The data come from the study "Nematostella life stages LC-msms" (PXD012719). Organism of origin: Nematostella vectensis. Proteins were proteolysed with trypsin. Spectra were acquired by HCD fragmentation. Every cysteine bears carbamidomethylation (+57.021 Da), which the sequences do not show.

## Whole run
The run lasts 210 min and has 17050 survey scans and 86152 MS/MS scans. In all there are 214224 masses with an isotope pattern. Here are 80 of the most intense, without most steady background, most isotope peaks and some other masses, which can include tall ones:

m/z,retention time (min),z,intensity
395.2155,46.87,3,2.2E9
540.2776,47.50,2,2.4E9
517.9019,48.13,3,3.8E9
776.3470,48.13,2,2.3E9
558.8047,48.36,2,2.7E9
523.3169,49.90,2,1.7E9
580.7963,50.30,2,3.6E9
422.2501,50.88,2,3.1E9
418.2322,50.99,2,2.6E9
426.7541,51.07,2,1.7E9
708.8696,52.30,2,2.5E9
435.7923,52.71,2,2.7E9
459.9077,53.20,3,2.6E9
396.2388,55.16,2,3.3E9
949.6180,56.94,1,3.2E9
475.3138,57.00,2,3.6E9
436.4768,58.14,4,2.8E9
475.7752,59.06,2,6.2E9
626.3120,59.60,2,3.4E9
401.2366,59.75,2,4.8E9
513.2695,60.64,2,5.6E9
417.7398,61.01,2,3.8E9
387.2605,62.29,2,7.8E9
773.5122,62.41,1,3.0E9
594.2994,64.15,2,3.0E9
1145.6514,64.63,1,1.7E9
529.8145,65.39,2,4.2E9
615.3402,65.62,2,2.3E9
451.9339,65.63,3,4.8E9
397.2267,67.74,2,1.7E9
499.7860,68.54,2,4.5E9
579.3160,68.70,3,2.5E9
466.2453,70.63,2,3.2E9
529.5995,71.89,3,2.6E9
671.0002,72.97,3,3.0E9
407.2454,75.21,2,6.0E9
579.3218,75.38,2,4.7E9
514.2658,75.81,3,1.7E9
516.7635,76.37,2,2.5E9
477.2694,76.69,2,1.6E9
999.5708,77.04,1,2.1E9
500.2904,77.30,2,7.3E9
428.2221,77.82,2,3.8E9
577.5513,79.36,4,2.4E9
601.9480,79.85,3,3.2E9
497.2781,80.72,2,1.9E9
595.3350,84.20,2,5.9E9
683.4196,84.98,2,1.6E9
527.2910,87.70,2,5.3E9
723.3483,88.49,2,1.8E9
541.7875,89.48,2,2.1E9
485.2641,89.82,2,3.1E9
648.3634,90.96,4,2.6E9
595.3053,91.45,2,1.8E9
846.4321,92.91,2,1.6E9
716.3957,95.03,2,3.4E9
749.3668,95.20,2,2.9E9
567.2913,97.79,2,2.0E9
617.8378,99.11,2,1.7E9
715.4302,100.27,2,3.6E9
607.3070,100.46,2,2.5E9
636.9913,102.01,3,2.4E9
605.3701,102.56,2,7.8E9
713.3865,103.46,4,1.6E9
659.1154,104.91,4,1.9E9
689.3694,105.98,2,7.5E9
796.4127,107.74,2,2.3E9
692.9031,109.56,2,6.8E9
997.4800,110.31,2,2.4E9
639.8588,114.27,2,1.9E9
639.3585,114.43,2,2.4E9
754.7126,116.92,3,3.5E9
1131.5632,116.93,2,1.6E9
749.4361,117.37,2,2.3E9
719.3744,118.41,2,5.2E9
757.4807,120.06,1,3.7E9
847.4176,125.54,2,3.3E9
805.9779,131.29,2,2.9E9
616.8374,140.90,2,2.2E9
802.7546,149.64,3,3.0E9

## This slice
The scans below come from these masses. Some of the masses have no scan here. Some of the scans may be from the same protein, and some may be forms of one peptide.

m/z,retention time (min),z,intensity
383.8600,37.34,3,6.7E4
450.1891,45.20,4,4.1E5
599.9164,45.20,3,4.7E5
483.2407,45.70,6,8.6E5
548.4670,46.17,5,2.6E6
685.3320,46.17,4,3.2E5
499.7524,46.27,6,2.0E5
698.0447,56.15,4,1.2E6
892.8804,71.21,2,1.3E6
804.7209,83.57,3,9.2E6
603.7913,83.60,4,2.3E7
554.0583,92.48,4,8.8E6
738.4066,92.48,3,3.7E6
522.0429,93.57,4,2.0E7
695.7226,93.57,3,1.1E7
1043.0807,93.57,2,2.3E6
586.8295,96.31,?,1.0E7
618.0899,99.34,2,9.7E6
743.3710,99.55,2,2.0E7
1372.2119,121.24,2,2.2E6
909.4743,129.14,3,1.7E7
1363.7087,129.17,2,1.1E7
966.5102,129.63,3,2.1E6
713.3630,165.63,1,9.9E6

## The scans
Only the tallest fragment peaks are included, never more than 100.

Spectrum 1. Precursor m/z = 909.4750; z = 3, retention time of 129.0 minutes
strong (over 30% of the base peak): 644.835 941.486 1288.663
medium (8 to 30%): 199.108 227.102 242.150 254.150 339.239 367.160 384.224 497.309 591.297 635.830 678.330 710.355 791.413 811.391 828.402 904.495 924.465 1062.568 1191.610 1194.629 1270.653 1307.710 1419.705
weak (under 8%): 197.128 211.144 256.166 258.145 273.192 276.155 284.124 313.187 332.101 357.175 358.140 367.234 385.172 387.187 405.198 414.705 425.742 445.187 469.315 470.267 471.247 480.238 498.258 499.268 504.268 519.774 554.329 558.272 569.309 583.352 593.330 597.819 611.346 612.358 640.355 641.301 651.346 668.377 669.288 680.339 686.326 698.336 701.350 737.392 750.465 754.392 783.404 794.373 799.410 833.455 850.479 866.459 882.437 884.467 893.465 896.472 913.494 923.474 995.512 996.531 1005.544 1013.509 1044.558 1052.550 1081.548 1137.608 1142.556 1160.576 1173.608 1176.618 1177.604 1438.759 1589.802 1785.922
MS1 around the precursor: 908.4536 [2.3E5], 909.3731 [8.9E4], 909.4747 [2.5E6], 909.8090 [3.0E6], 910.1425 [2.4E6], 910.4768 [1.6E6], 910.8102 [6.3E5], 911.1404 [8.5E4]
Annotation: int. PV = 197.128; int. PE-CO = 199.108; int. LP = 211.144; int. PE = 227.102; int. LQ = 242.150; int. PVG = 254.150; b3 = 256.166; y2-H2O = 258.145; y2 = 276.155; int. PEG = 284.124; int. ALQ = 313.187; int. GNC = 332.101; int. MPE = 358.140; int. LPVG = 367.234; b4 = 384.224; int. PEGT = 385.172; y3-H2O = 387.187; y3 = 405.198; int. IGNC = 445.187; a5 = 469.315; b5 = 497.309; int. PEGTI = 498.258; y4 = 504.268; b6 = 554.329; y5 = 591.297; y12-H2O++ = 635.830; y12++ = 644.835; b7-NH3 = 651.346; b7 = 668.377; y6 = 678.330; y13-H2O++ = 701.350; y13++ = 710.355; y7 = 791.413; b8 = 828.402; y17-H2O++ = 884.467; y17++ = 893.465; y8 = 904.495; a9 = 913.494; b9-H2O = 923.474; b9-NH3 = 924.465; b9 = 941.486; y9 = 1005.544; y10-H2O = 1044.558; y10 = 1062.568; b11 = 1137.608; y11-H2O = 1173.608; b12-H2O = 1176.618; b12-NH3 = 1177.604; y11 = 1191.610; b12 = 1194.629; y12-H2O = 1270.653; y12 = 1288.663; b13 = 1307.710; y13 = 1419.705; b14 = 1438.759; y15 = 1589.802; y17 = 1785.922
Matches:
1. AALQIGNCLPVGIMPEGTIISSVEEK - very high, 99%
Source protein: Large ribosomal subunit protein uL2 (NEMVEDRAFT_v1g234970, A7S5T9)

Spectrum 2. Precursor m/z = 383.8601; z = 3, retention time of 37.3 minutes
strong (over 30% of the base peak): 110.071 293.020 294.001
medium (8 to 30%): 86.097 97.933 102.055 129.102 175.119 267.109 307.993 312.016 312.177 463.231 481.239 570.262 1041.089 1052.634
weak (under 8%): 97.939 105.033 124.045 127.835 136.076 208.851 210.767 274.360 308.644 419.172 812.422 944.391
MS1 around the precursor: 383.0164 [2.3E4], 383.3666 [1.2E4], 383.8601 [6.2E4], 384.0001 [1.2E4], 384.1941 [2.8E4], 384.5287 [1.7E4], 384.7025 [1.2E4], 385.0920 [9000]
Annotation: imm. L/I = 86.097; imm. E = 102.055; imm. H = 110.071; y1 = 175.119; b2 = 267.109; y2 = 312.177; b4-H2O = 463.231; b4 = 481.239; y4 = 570.262
Matches:
1. HELTVEEHR - high, 95%
Source protein: Uncharacterized protein (NEMVEDRAFT_v1g196524, A7RFR0)

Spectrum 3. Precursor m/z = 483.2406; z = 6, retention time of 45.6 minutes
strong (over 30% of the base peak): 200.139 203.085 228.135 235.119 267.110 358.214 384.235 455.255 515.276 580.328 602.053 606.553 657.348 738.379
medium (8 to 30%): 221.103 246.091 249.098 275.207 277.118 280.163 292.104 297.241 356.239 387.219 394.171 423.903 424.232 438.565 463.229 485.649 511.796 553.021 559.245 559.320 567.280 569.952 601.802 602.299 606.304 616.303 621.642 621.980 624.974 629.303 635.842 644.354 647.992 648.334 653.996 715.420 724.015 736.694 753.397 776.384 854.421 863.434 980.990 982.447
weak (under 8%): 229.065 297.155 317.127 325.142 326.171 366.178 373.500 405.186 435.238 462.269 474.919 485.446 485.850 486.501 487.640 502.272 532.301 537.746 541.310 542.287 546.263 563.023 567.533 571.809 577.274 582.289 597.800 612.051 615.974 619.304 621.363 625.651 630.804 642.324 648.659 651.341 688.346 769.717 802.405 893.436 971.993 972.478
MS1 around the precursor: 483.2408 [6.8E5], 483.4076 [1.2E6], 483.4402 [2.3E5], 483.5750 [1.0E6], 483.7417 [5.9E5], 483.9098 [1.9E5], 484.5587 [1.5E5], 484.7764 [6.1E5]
Annotation: a3 = 200.139; b3 = 228.135; int. PVE = 326.171; y6++ = 358.214; int. VEH = 366.178; y10+++ = 387.219; y8++ = 455.255; int. PVEH = 463.229; y9++ = 511.796; int. PSTVR = 541.310; y10-NH3++ = 571.809; y10++ = 580.328; y11-NH3++ = 635.842; y11++ = 644.354; y18+++ = 648.659; y6 = 715.420
Matches:
1. GVAM(ox)NPVEHPHGGGNHQHIGHPSTVRR - moderate, 80%
2. GVAMNPVEHPHGGGNH(ox)QHIGHPSTVRR - very low, 5%
3. another sequence or form - very low, 15%
Too few site-determining ions to place the modification firmly.
Source protein: Large ribosomal subunit protein uL2 (NEMVEDRAFT_v1g234970, A7S5T9)

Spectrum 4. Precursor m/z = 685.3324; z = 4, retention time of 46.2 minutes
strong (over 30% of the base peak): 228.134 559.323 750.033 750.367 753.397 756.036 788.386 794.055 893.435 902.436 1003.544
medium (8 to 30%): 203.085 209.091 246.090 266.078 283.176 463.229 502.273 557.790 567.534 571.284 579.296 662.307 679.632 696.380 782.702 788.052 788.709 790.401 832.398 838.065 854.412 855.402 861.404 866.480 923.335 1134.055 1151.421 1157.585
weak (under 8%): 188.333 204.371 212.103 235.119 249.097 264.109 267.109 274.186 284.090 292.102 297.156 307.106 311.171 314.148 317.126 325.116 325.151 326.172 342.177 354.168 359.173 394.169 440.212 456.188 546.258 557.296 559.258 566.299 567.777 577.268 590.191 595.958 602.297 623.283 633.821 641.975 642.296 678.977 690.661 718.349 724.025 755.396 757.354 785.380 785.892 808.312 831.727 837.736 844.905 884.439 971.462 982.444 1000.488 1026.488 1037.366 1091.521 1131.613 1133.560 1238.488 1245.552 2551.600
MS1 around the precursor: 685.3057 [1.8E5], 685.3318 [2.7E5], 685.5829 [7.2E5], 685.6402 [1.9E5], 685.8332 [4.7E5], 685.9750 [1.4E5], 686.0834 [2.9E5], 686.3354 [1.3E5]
Annotation: int. AM = 203.085; int. NP = 212.103; b3 = 228.134; int. HP = 235.119; int. MN = 246.090; int. EH-H2O = 249.097; int. EH = 267.109; y2 = 274.186; int. NPV = 311.171; int. AMN = 317.126; int. PVE = 326.172; b4 = 359.173; int. NPVE = 440.212; b5-NH3 = 456.188; int. PVEH = 463.229; y9++ = 502.273; y10-H2O++ = 557.296; y10-NH3++ = 557.790; y5 = 559.323; y10++ = 566.299; y11-H2O++ = 633.821; b13++ = 642.296; b14-NH3++ = 662.307; y19+++ = 690.661; y6 = 696.380; y7 = 753.397; y21+++ = 756.036; y15++ = 785.380; b23+++ = 788.709; y22+++ = 794.055; y23+++ = 837.736; y16-H2O++ = 844.905; b25+++ = 855.402; y24+++ = 861.404; y8 = 866.480; y17-H2O++ = 893.435; y17++ = 902.436; y9 = 1003.544; y19-H2O++ = 1026.488; y10 = 1131.613; y21++ = 1133.560; y21++ isotope = 1134.055
Matches:
1. GVAMNPVEHPHGGGNH(ox)QHIGHPSTVR - high, 95%
Source protein: Large ribosomal subunit protein uL2 (NEMVEDRAFT_v1g234970, A7S5T9)

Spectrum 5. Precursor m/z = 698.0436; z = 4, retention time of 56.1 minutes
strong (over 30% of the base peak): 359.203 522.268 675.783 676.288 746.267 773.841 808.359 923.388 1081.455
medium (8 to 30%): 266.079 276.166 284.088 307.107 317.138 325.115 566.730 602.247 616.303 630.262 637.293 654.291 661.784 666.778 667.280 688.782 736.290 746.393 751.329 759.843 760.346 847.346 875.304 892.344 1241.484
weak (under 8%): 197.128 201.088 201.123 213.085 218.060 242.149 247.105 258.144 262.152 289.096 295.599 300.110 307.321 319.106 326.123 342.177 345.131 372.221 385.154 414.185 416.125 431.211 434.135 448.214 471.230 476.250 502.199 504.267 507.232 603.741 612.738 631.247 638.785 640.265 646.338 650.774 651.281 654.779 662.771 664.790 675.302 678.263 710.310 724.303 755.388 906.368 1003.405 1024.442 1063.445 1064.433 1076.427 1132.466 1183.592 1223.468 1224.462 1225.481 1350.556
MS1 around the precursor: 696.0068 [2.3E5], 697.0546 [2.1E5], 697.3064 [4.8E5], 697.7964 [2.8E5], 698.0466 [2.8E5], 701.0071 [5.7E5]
Annotation: int. PV = 197.128; int. EA = 201.088; int. CG = 218.060; int. EK = 258.144; y2 = 262.152; b2-NH3 = 300.110; b2 = 317.138; int. CGT = 319.106; y3-NH3 = 342.177; y3 = 359.203; b3 = 414.185; int. CGTD = 434.135; int. KEAF = 476.250; b8++ = 502.199; y4 = 522.268; b9++ = 566.730; b10++ = 602.247; y11-NH3++ = 612.738; b5 = 631.247; y5 = 637.293; y12-H2O++ = 661.784; b11-H2O++ = 666.778; b11-NH3++ = 667.280; b11++ = 675.783; b11++ isotope = 676.288; y13-H2O++ = 710.310; b12++ = 724.303; b6 = 746.267; y6 = 751.329; b13++ = 773.841; y7 = 808.359; b7 = 875.304; y8-NH3 = 906.368; y8 = 923.388; b8 = 1003.405; y9 = 1024.442; y10-H2O = 1063.445; y10-NH3 = 1064.433; y10 = 1081.455; b9 = 1132.466; y11-H2O = 1223.468; y11-NH3 = 1224.462; y11 = 1241.484; b11 = 1350.556
Matches:
1. CRPCGDEKEAFPVCGTDGNDYPSR picked at isotope +2 - very high, 99%
Source protein: Uncharacterized protein (NEMVEDRAFT_v1g196524, A7RFR0)

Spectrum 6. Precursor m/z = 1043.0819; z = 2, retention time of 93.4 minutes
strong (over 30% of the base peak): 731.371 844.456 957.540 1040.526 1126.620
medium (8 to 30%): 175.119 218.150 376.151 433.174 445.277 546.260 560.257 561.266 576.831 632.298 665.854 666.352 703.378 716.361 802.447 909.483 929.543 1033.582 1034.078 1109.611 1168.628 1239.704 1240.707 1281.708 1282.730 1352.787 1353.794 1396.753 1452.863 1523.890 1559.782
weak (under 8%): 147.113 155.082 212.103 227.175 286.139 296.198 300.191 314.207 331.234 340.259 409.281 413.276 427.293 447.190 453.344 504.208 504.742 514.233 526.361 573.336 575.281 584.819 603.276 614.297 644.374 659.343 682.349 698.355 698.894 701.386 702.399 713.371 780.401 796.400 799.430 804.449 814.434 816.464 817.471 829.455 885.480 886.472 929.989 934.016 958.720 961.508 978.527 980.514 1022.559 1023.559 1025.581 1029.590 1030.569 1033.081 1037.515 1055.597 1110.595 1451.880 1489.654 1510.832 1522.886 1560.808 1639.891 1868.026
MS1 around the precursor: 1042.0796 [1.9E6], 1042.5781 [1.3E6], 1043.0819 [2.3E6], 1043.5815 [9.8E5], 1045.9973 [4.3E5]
Annotation: y1 = 175.119; b2 = 227.175; b3-H2O = 296.198; b3 = 314.207; b4-H2O = 409.281; b4 = 427.293; b5 = 526.361; y9++ = 584.819; y12++ = 780.401; b7 = 804.449; y6 = 814.434; b14-H2O++ = 816.464; y14++ = 886.472; y15++ = 929.989; p-H2O++ = 1034.078; y8 = 1040.526; y9 = 1168.628; y10 = 1281.708; y12 = 1559.782
Matches:
1. LLSLVYDIKPELHQNFR - very high, 99%
Source protein: V-type proton ATPase subunit G (NEMVEDRAFT_v1g191954, A7SP62)

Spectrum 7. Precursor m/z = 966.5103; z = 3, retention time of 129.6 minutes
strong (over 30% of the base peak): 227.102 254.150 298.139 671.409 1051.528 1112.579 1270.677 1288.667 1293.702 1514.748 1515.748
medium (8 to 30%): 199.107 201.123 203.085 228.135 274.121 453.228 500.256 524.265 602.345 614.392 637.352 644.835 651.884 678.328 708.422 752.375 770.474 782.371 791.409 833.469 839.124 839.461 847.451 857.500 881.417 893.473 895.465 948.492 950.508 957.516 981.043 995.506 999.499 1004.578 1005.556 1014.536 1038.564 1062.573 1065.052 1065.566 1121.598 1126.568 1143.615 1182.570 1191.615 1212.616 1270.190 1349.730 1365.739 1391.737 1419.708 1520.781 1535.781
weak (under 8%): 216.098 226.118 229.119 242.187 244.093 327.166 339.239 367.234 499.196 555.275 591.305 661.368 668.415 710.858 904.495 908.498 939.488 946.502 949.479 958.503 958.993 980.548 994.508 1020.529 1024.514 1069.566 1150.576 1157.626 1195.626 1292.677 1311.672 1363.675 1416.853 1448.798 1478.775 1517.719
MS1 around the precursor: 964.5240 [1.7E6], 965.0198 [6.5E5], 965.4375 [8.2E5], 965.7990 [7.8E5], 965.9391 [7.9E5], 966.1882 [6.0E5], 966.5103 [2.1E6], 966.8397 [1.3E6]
Compared with scan 1, this peptide measures about 171.11 Da heavier. Recurring here: that scan's y8, y9, y10, y11, y12, y12++, y13 and y17++. Moved by the same mass: that scan's b5 to 668.415 (b6 here), b8 to 999.499 (b9 here), b9 to 1112.579 (b10 here), b12 to 1365.739 (b13 here).
Annotation: b2-NH3 = 226.118; int. PVG = 254.150; int. LPVG = 367.234; b9++ = 500.256; y5 = 591.305; y12++ = 644.835; b6 = 668.415; y6 = 678.328; y7 = 791.409; b8 = 839.461; y17++ = 893.473; y8 = 904.495; b9 = 999.499; y9 = 1005.556; y10 = 1062.573; b10 = 1112.579; y11 = 1191.615; y12-H2O = 1270.677; y12 = 1288.667; y24++ = 1292.677; b25++ = 1311.672; b13 = 1365.739; y13 = 1419.708; y14-H2O = 1514.748; y14-NH3 = 1515.748
Matches:
1. (carb)-KAALQIGNCLPVGIMPEGTIISSVEEK - moderate, 65%
2. K(carb)AALQIGNCLPVGIMPEGTIISSVEEK - very low, 5%
3. another sequence or form - very low, 30%
Too few site-determining ions to place the modification firmly.
Source protein: Large ribosomal subunit protein uL2 (NEMVEDRAFT_v1g234970, A7S5T9), if the peptide is right

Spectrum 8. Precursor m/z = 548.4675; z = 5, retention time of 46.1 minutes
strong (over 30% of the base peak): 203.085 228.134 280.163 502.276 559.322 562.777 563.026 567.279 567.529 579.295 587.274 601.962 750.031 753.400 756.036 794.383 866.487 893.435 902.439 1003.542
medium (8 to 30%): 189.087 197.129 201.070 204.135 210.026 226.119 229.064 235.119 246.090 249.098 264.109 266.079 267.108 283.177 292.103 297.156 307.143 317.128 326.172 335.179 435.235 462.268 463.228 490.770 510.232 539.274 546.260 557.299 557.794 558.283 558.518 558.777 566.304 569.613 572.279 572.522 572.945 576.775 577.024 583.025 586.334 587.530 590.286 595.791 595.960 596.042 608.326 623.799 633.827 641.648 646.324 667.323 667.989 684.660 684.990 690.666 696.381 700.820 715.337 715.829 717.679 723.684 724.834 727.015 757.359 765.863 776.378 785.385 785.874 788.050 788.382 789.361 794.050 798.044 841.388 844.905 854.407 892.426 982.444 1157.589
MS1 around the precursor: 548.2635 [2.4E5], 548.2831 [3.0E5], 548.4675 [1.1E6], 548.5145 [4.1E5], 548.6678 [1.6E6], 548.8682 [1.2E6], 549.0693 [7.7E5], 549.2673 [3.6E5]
Same neutral mass as scan 4, at another charge and at about the same time. A modification may sit on another residue here, which would move the fragments between the two sites. Shared peaks include that scan's b3, y5, y6, y7, y8, y9, y9++ and y10++.
Annotation: b3 = 228.134; y5++ = 280.163; int. PVE = 326.172; y4 = 462.268; int. PVEH = 463.228; y9++ = 502.276; y10-H2O++ = 557.299; y10-NH3++ = 557.794; y5 = 559.322; y10++ = 566.304; b7-H2O = 667.323; y6 = 696.381; y7 = 753.400; y8 = 866.487; y9 = 1003.542
Matches:
1. GVAM(ox)NPVEHPHGGGNHQHIGHPSTVR - low, 60%
2. GVAMNPVEHPHGGGNH(ox)QHIGHPSTVR - very low, 25%
3. another sequence or form - very low, 15%
Too few site-determining ions to place the modification firmly.
Source protein: Large ribosomal subunit protein uL2 (NEMVEDRAFT_v1g234970, A7S5T9)

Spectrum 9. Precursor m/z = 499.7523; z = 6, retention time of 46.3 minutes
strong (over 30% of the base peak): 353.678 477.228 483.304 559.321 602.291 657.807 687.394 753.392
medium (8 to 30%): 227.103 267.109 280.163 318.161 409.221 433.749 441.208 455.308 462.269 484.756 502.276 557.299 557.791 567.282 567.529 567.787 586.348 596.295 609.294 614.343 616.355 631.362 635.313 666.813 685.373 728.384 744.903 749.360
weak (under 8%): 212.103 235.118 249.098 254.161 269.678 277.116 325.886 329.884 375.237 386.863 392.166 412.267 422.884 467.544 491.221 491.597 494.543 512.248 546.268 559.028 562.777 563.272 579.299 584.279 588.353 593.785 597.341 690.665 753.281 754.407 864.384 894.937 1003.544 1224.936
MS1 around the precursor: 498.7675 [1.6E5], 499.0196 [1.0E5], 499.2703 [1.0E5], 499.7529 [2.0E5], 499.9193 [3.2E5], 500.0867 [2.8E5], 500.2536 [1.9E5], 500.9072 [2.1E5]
Annotation: y5++ = 280.163; y3 = 375.237; b4 = 412.267; y8++ = 433.749; a5 = 455.308; y4 = 462.269; b5 = 483.304; y9++ = 502.276; y10-H2O++ = 557.299; y10-NH3++ = 557.791; y5 = 559.321; y7 = 753.392; y9 = 1003.544
Matches:
1. VRGVAM(ox)NPVEHPHGGGNHQHIGHPSTVR - very low, 20%
2. VRGVAMNPVEH(ox)PHGGGNHQHIGHPSTVR - very low, 15%
3. VRGVAMNPVEHPH(ox)GGGNHQHIGHPSTVR - very low, 15%
4. VRGVAMNPVEHPHGGGNH(ox)QHIGHPSTVR - very low, 15%
5. another sequence or form - very low, 35%
Too few site-determining ions to place the modification firmly.
Source protein: Large ribosomal subunit protein uL2 (NEMVEDRAFT_v1g234970, A7S5T9), if the peptide is right

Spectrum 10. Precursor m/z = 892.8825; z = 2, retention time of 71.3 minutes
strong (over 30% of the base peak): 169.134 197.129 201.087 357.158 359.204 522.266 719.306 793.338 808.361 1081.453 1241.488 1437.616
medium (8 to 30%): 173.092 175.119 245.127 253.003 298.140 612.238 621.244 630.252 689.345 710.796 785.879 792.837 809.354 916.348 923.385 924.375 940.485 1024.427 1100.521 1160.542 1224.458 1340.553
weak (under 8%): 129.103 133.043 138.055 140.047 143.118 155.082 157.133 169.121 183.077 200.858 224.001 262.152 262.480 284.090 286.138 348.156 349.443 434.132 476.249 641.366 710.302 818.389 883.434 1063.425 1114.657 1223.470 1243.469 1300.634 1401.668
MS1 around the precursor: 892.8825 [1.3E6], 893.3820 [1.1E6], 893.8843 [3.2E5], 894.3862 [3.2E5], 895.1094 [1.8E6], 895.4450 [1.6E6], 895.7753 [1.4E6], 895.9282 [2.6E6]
Annotation: imm. C(cam) = 133.043; int. PV-CO = 169.134; a2 = 173.092; y1 = 175.119; b2-H2O = 183.077; int. PV = 197.129; b2 = 201.087; y2-NH3 = 245.127; y2 = 262.152; b3 = 348.156; int. PVC = 357.158; y3 = 359.204; int. CGTD = 434.132; y4 = 522.266; y11-H2O++ = 612.238; y11++ = 621.244; int. PVCGTD = 630.252; y13-H2O++ = 710.302; y13-NH3++ = 710.796; y13++ = 719.306; y14++ = 792.837; y14++ isotope = 793.338; y7 = 808.361; y8 = 923.385; y9 = 1024.427; y10 = 1081.453; y11-H2O = 1223.470; y11-NH3 = 1224.458; y11 = 1241.488; y12 = 1340.553; y13 = 1437.616
Matches:
1. EAFPVCGTDGNDYPSR - very high, 99%
Source protein: Uncharacterized protein (NEMVEDRAFT_v1g196524, A7RFR0)

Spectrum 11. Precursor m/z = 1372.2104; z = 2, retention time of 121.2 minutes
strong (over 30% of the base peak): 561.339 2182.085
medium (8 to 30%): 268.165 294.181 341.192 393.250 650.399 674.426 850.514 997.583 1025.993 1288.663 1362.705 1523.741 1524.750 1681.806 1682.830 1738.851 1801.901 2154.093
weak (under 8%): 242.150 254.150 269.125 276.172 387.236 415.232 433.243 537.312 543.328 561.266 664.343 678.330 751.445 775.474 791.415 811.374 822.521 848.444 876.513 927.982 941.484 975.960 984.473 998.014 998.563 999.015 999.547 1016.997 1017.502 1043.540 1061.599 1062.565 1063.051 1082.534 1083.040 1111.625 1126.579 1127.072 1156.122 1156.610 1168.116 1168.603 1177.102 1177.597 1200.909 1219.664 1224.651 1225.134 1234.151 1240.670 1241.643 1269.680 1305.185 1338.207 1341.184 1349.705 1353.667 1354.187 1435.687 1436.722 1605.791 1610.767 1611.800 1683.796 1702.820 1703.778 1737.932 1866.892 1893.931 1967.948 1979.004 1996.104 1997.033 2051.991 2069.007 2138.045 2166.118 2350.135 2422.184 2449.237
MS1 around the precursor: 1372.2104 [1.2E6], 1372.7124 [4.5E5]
Annotation: b6-NH3 = 537.312; y6 = 678.330; y7 = 791.415; b8-NH3 = 811.374; b9 = 941.484; y10 = 1062.565; b12-NH3 = 1177.597; y12 = 1288.663; p-H2O++ = 1362.705; y13 = 1435.687; b14-H2O = 1436.722; y15 = 1605.791; y17-CH4SO = 1737.932; y17 = 1801.901; y21-CH4SO = 2182.085; b24-H2O = 2449.237
Matches:
1. AALQIGNCLPVGIM(ox)PEGTIISSVEEK picked at isotope +1 - moderate, 75%
2. another sequence or form - very low, 25%
Source protein: Large ribosomal subunit protein uL2 (NEMVEDRAFT_v1g234970, A7S5T9), if the peptide is right

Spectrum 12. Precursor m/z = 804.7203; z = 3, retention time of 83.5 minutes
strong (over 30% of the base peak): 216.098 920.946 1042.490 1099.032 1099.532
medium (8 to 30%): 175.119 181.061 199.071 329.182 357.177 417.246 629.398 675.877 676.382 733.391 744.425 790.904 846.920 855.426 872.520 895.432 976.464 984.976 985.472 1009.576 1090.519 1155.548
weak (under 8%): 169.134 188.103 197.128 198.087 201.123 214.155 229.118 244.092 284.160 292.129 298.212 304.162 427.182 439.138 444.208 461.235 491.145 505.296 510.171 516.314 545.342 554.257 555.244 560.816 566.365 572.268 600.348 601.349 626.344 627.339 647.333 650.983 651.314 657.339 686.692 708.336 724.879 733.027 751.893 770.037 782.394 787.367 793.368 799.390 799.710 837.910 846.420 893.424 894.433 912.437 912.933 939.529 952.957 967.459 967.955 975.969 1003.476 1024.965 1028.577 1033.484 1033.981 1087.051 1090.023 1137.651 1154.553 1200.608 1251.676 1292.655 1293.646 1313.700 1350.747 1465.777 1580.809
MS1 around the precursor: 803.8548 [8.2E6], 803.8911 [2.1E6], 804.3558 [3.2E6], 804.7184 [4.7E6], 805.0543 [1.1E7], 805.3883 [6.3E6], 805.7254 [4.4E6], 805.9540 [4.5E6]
Annotation: y1 = 175.119; a2 = 188.103; b2-H2O = 198.087; b2-NH3 = 199.071; int. LD-CO = 201.123; b2 = 216.098; int. LD = 229.118; int. DQ = 244.092; y2 = 304.162; b3 = 329.182; int. QLD = 357.177; y3 = 417.246; b4-NH3 = 427.182; b4 = 444.208; int. MEDD = 491.145; y8++ = 505.296; y4 = 516.314; b5-H2O = 554.257; b5-NH3 = 555.244; b5 = 572.268; y10++ = 626.344; y5 = 629.398; y11++ = 675.877; y11++ isotope = 676.382; y12-NH3++ = 724.879; y18+++ = 733.027; y12++ = 733.391; y6 = 744.425; y13-NH3++ = 782.394; y13++ = 790.904; y14-H2O++ = 846.420; y14-NH3++ = 846.920; y14++ = 855.426; y7 = 872.520; y15-NH3++ = 912.437; y15-NH3++ isotope = 912.933; y15++ = 920.946; y16-H2O++ = 975.969; y16-NH3++ = 976.464; y16++ = 984.976; y16++ isotope = 985.472; y8 = 1009.576; y17-H2O++ = 1033.484; y17-NH3++ = 1033.981; y17++ = 1042.490; y18-H2O++ = 1090.023; y18-NH3++ = 1090.519; y18++ = 1099.032; y18++ isotope = 1099.532; y19-NH3++ = 1154.553; y10 = 1251.676; y11 = 1350.747; y12 = 1465.777; y13 = 1580.809
Matches:
1. SQLDQMEDDVNQHKDLVIER - very high, 99%
Source protein: V-type proton ATPase subunit G (NEMVEDRAFT_v1g191954, A7SP62)

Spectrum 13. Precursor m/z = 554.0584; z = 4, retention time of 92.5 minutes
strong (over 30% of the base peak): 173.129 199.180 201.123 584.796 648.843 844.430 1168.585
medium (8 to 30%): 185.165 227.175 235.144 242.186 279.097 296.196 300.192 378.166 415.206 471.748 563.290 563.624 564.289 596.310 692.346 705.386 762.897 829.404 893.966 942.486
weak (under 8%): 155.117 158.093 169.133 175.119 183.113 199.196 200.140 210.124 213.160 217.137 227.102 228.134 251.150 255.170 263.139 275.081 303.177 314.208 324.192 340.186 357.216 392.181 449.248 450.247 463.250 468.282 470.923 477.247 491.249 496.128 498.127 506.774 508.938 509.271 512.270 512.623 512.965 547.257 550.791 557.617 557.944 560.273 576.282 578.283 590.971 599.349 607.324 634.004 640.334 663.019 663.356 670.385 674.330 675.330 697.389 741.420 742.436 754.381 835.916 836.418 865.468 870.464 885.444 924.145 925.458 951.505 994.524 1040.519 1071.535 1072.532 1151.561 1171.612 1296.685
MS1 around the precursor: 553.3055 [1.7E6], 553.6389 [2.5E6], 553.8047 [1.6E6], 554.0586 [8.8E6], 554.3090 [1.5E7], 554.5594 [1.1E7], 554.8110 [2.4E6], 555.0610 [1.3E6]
Compared with scan 6, the neutral mass is about 128.06 Da heavier. Recurring here: scan 6's b2 and b3. Moved by the same mass, divided by the ion's charge: scan 6's y1 to 303.177 (y2 here), y6 to 942.486 (y7 here), y8 to 1168.585 (y9 here), y9 to 1296.685 (y10 here), y9++ to 648.843 (y10++ here).
Annotation: int. LS-CO = 173.129; int. LS-H2O = 183.113; int. LV-CO = 185.165; a2 = 199.180; int. LS = 201.123; int. LV = 213.160; int. PE = 227.102; b2 = 227.175; int. VY-CO = 235.144; int. IK = 242.186; int. LH = 251.150; int. VY = 263.139; int. YD = 279.097; b3-H2O = 296.196; int. SLV = 300.192; y2 = 303.177; b3 = 314.208; int. PEL = 340.186; int. DIK = 357.216; int. VYD = 378.166; int. YDI = 392.181; y6++ = 415.206; y3 = 450.247; int. IKPE = 468.282; y7++ = 471.748; int. PELH = 477.247; int. LVYD = 491.249; y12+++ = 508.938; y12+++ isotope = 509.271; y4-NH3 = 547.257; y13+++ = 563.290; y13+++ isotope = 563.624; y4 = 564.289; y9-NH3++ = 576.282; y9++ = 584.796; y14+++ = 596.310; y15+++ = 634.004; y10-NH3++ = 640.334; y10++ = 648.843; y16+++ = 663.019; y5 = 692.346; y11++ = 705.386; y12-NH3++ = 754.381; y12++ = 762.897; y6 = 829.404; y13-NH3++ = 835.916; y13-NH3++ isotope = 836.418; y13++ = 844.430; y14-NH3++ = 885.444; y14++ = 893.966; y7-NH3 = 925.458; y7 = 942.486; y8 = 1071.535; y8 isotope = 1072.532; y9-NH3 = 1151.561; y9 = 1168.585; y10 = 1296.685
Matches:
1. LLSLVYDIKPELHQNFRQ - very high, 99%
Source protein: V-type proton ATPase subunit G (NEMVEDRAFT_v1g191954, A7SP62)

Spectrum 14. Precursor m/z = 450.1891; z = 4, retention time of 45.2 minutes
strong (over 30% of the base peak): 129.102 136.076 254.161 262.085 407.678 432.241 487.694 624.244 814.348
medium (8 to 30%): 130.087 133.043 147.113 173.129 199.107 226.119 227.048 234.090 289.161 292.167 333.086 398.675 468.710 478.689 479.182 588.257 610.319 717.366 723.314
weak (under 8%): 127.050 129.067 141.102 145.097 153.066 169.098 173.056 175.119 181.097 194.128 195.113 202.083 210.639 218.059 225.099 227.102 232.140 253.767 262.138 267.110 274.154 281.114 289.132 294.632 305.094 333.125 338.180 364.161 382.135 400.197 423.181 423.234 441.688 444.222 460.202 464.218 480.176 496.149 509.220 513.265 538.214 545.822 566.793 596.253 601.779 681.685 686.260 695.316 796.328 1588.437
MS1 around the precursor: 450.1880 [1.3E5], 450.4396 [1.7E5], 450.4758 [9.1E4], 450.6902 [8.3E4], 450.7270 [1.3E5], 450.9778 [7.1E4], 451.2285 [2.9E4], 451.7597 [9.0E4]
Annotation: y1-H2O = 129.102; y1-NH3 = 130.087; imm. C(cam) = 133.043; imm. Y = 136.076; y1 = 147.113; int. GD = 173.056; int. PE-CO = 199.107; int. CG = 218.059; int. HS = 225.099; int. PE = 227.102; int. TC-CO = 234.090; int. TC = 262.085; int. EH = 267.110; b2-H2O = 274.154; y2-H2O = 289.132; b2 = 292.167; y5++ = 294.632; int. CGD = 333.086; y3 = 364.161; y7-H2O++ = 398.675; y7++ = 407.678; y8-H2O++ = 478.689; y8-NH3++ = 479.182; y8++ = 487.694; int. YCGD = 496.149; b4 = 509.220; y9++ = 538.214; y5 = 588.257; a5 = 596.253; b5 = 624.244; a6 = 695.316; b6 = 723.314; y7-H2O = 796.328; y7 = 814.348
Matches:
1. KYCGDVTCPEHSGCK - very high, 99%
Source protein: Uncharacterized protein (NEMVEDRAFT_v1g196524, A7RFR0)

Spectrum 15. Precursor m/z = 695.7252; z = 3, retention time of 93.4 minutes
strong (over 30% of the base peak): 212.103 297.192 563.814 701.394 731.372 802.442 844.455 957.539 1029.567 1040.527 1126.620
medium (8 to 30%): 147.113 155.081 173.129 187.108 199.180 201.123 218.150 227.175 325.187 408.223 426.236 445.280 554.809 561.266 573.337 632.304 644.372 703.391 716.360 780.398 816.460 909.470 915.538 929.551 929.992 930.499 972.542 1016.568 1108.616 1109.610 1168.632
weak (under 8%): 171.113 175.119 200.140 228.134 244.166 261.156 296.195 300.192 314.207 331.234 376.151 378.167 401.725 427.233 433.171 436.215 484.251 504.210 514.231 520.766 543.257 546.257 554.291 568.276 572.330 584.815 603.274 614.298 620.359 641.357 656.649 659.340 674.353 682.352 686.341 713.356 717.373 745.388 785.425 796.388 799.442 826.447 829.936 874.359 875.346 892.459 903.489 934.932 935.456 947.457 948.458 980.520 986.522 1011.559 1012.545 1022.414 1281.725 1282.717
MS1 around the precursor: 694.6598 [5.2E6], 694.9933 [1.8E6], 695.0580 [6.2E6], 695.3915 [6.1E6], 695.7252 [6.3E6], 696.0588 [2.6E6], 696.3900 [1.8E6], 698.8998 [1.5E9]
Same neutral mass as scan 6, at another charge and at about the same time. Shared peaks include scan 6's b2, b3, y1, y8, y9, y9++, y12++ and y15++.
Annotation: y1 = 175.119; a2 = 199.180; b2 = 227.175; b3-H2O = 296.195; b3 = 314.207; y8++ = 520.766; y9++ = 584.815; y10++ = 641.357; y12++ = 780.398; b14-H2O++ = 816.460; y13++ = 829.936; y15++ = 929.992; y15++ isotope = 930.499; y8 = 1040.527; y9 = 1168.632
Matches:
1. LLSLVYDIKPELHQNFR - high, 90%
Source protein: V-type proton ATPase subunit G (NEMVEDRAFT_v1g191954, A7SP62)

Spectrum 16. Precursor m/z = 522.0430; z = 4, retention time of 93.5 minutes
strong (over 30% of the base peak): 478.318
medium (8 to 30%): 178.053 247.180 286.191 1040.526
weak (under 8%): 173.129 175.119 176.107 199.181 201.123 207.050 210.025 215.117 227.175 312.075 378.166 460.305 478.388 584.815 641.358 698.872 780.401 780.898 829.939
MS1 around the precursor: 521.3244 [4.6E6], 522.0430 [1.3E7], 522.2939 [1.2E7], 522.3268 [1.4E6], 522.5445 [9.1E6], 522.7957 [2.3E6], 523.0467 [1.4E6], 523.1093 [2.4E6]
Same neutral mass as scan 6, at another charge and at about the same time. Shared peaks include that scan's b2, y1, y8, y9++ and y12++.
Annotation: y1 = 175.119; a2 = 199.181; b2 = 227.175; y9++ = 584.815; y10++ = 641.358; y11++ = 698.872; y12++ = 780.401; y12++ isotope = 780.898; y13++ = 829.939; y8 = 1040.526
Matches:
1. LLSLVYDIKPELHQNFR - high, 90%
Source protein: V-type proton ATPase subunit G (NEMVEDRAFT_v1g191954, A7SP62)

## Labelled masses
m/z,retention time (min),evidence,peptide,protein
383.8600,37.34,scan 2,HELTVEEHR,Uncharacterized protein (A7RFR0)
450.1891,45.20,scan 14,KYCGDVTCPEHSGCK,Uncharacterized protein (A7RFR0)
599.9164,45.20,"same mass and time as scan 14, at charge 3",KYCGDVTCPEHSGCK,Uncharacterized protein (A7RFR0)
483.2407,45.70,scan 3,GVAM(ox)NPVEHPHGGGNHQHIGHPSTVRR (site uncertain),Large ribosomal subunit protein uL2 (A7S5T9)
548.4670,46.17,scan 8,GVAM(ox)NPVEHPHGGGNHQHIGHPSTVR (site uncertain),Large ribosomal subunit protein uL2 (A7S5T9)
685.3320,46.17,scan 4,GVAMNPVEHPHGGGNH(ox)QHIGHPSTVR,Large ribosomal subunit protein uL2 (A7S5T9)
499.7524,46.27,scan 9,VRGVAM(ox)NPVEHPHGGGNHQHIGHPSTVR (only a guess),"Large ribosomal subunit protein uL2 (A7S5T9), if the peptide is right"
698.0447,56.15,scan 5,CRPCGDEKEAFPVCGTDGNDYPSR picked at isotope +2,Uncharacterized protein (A7RFR0)
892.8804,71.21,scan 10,EAFPVCGTDGNDYPSR,Uncharacterized protein (A7RFR0)
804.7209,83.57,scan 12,SQLDQMEDDVNQHKDLVIER,V-type proton ATPase subunit G (A7SP62)
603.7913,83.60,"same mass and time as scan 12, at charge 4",SQLDQMEDDVNQHKDLVIER,V-type proton ATPase subunit G (A7SP62)
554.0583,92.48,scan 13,LLSLVYDIKPELHQNFRQ,V-type proton ATPase subunit G (A7SP62)
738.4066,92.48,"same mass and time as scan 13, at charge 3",LLSLVYDIKPELHQNFRQ,V-type proton ATPase subunit G (A7SP62)
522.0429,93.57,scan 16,LLSLVYDIKPELHQNFR,V-type proton ATPase subunit G (A7SP62)
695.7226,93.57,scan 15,LLSLVYDIKPELHQNFR,V-type proton ATPase subunit G (A7SP62)
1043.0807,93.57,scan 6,LLSLVYDIKPELHQNFR,V-type proton ATPase subunit G (A7SP62)
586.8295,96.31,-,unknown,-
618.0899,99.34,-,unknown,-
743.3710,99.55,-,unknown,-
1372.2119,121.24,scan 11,AALQIGNCLPVGIM(ox)PEGTIISSVEEK picked at isotope +1 (uncertain),"Large ribosomal subunit protein uL2 (A7S5T9), if the peptide is right"
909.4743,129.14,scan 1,AALQIGNCLPVGIMPEGTIISSVEEK,Large ribosomal subunit protein uL2 (A7S5T9)
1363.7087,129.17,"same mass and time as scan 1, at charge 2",AALQIGNCLPVGIMPEGTIISSVEEK,Large ribosomal subunit protein uL2 (A7S5T9)
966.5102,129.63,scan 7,(carb)-KAALQIGNCLPVGIMPEGTIISSVEEK (uncertain),"Large ribosomal subunit protein uL2 (A7S5T9), if the peptide is right"
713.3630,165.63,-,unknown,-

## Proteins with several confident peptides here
- Scans 1, 3, 4 and 8: 3 peptides of Large ribosomal subunit protein uL2 (NEMVEDRAFT_v1g234970, A7S5T9). These scans cover residues 94-119 and 201-227 of its 260 residues. Scans 7, 9 and 11 may belong here too.
- Scans 2, 5, 10 and 14: 4 peptides of Uncharacterized protein (NEMVEDRAFT_v1g196524, A7RFR0). These scans cover residues 33-56 and 71-94 of its 381 residues.
- Scans 6, 12, 13, 15 and 16: 3 peptides of V-type proton ATPase subunit G (NEMVEDRAFT_v1g191954, A7SP62). These scans cover residues 79-116 of its 117 residues.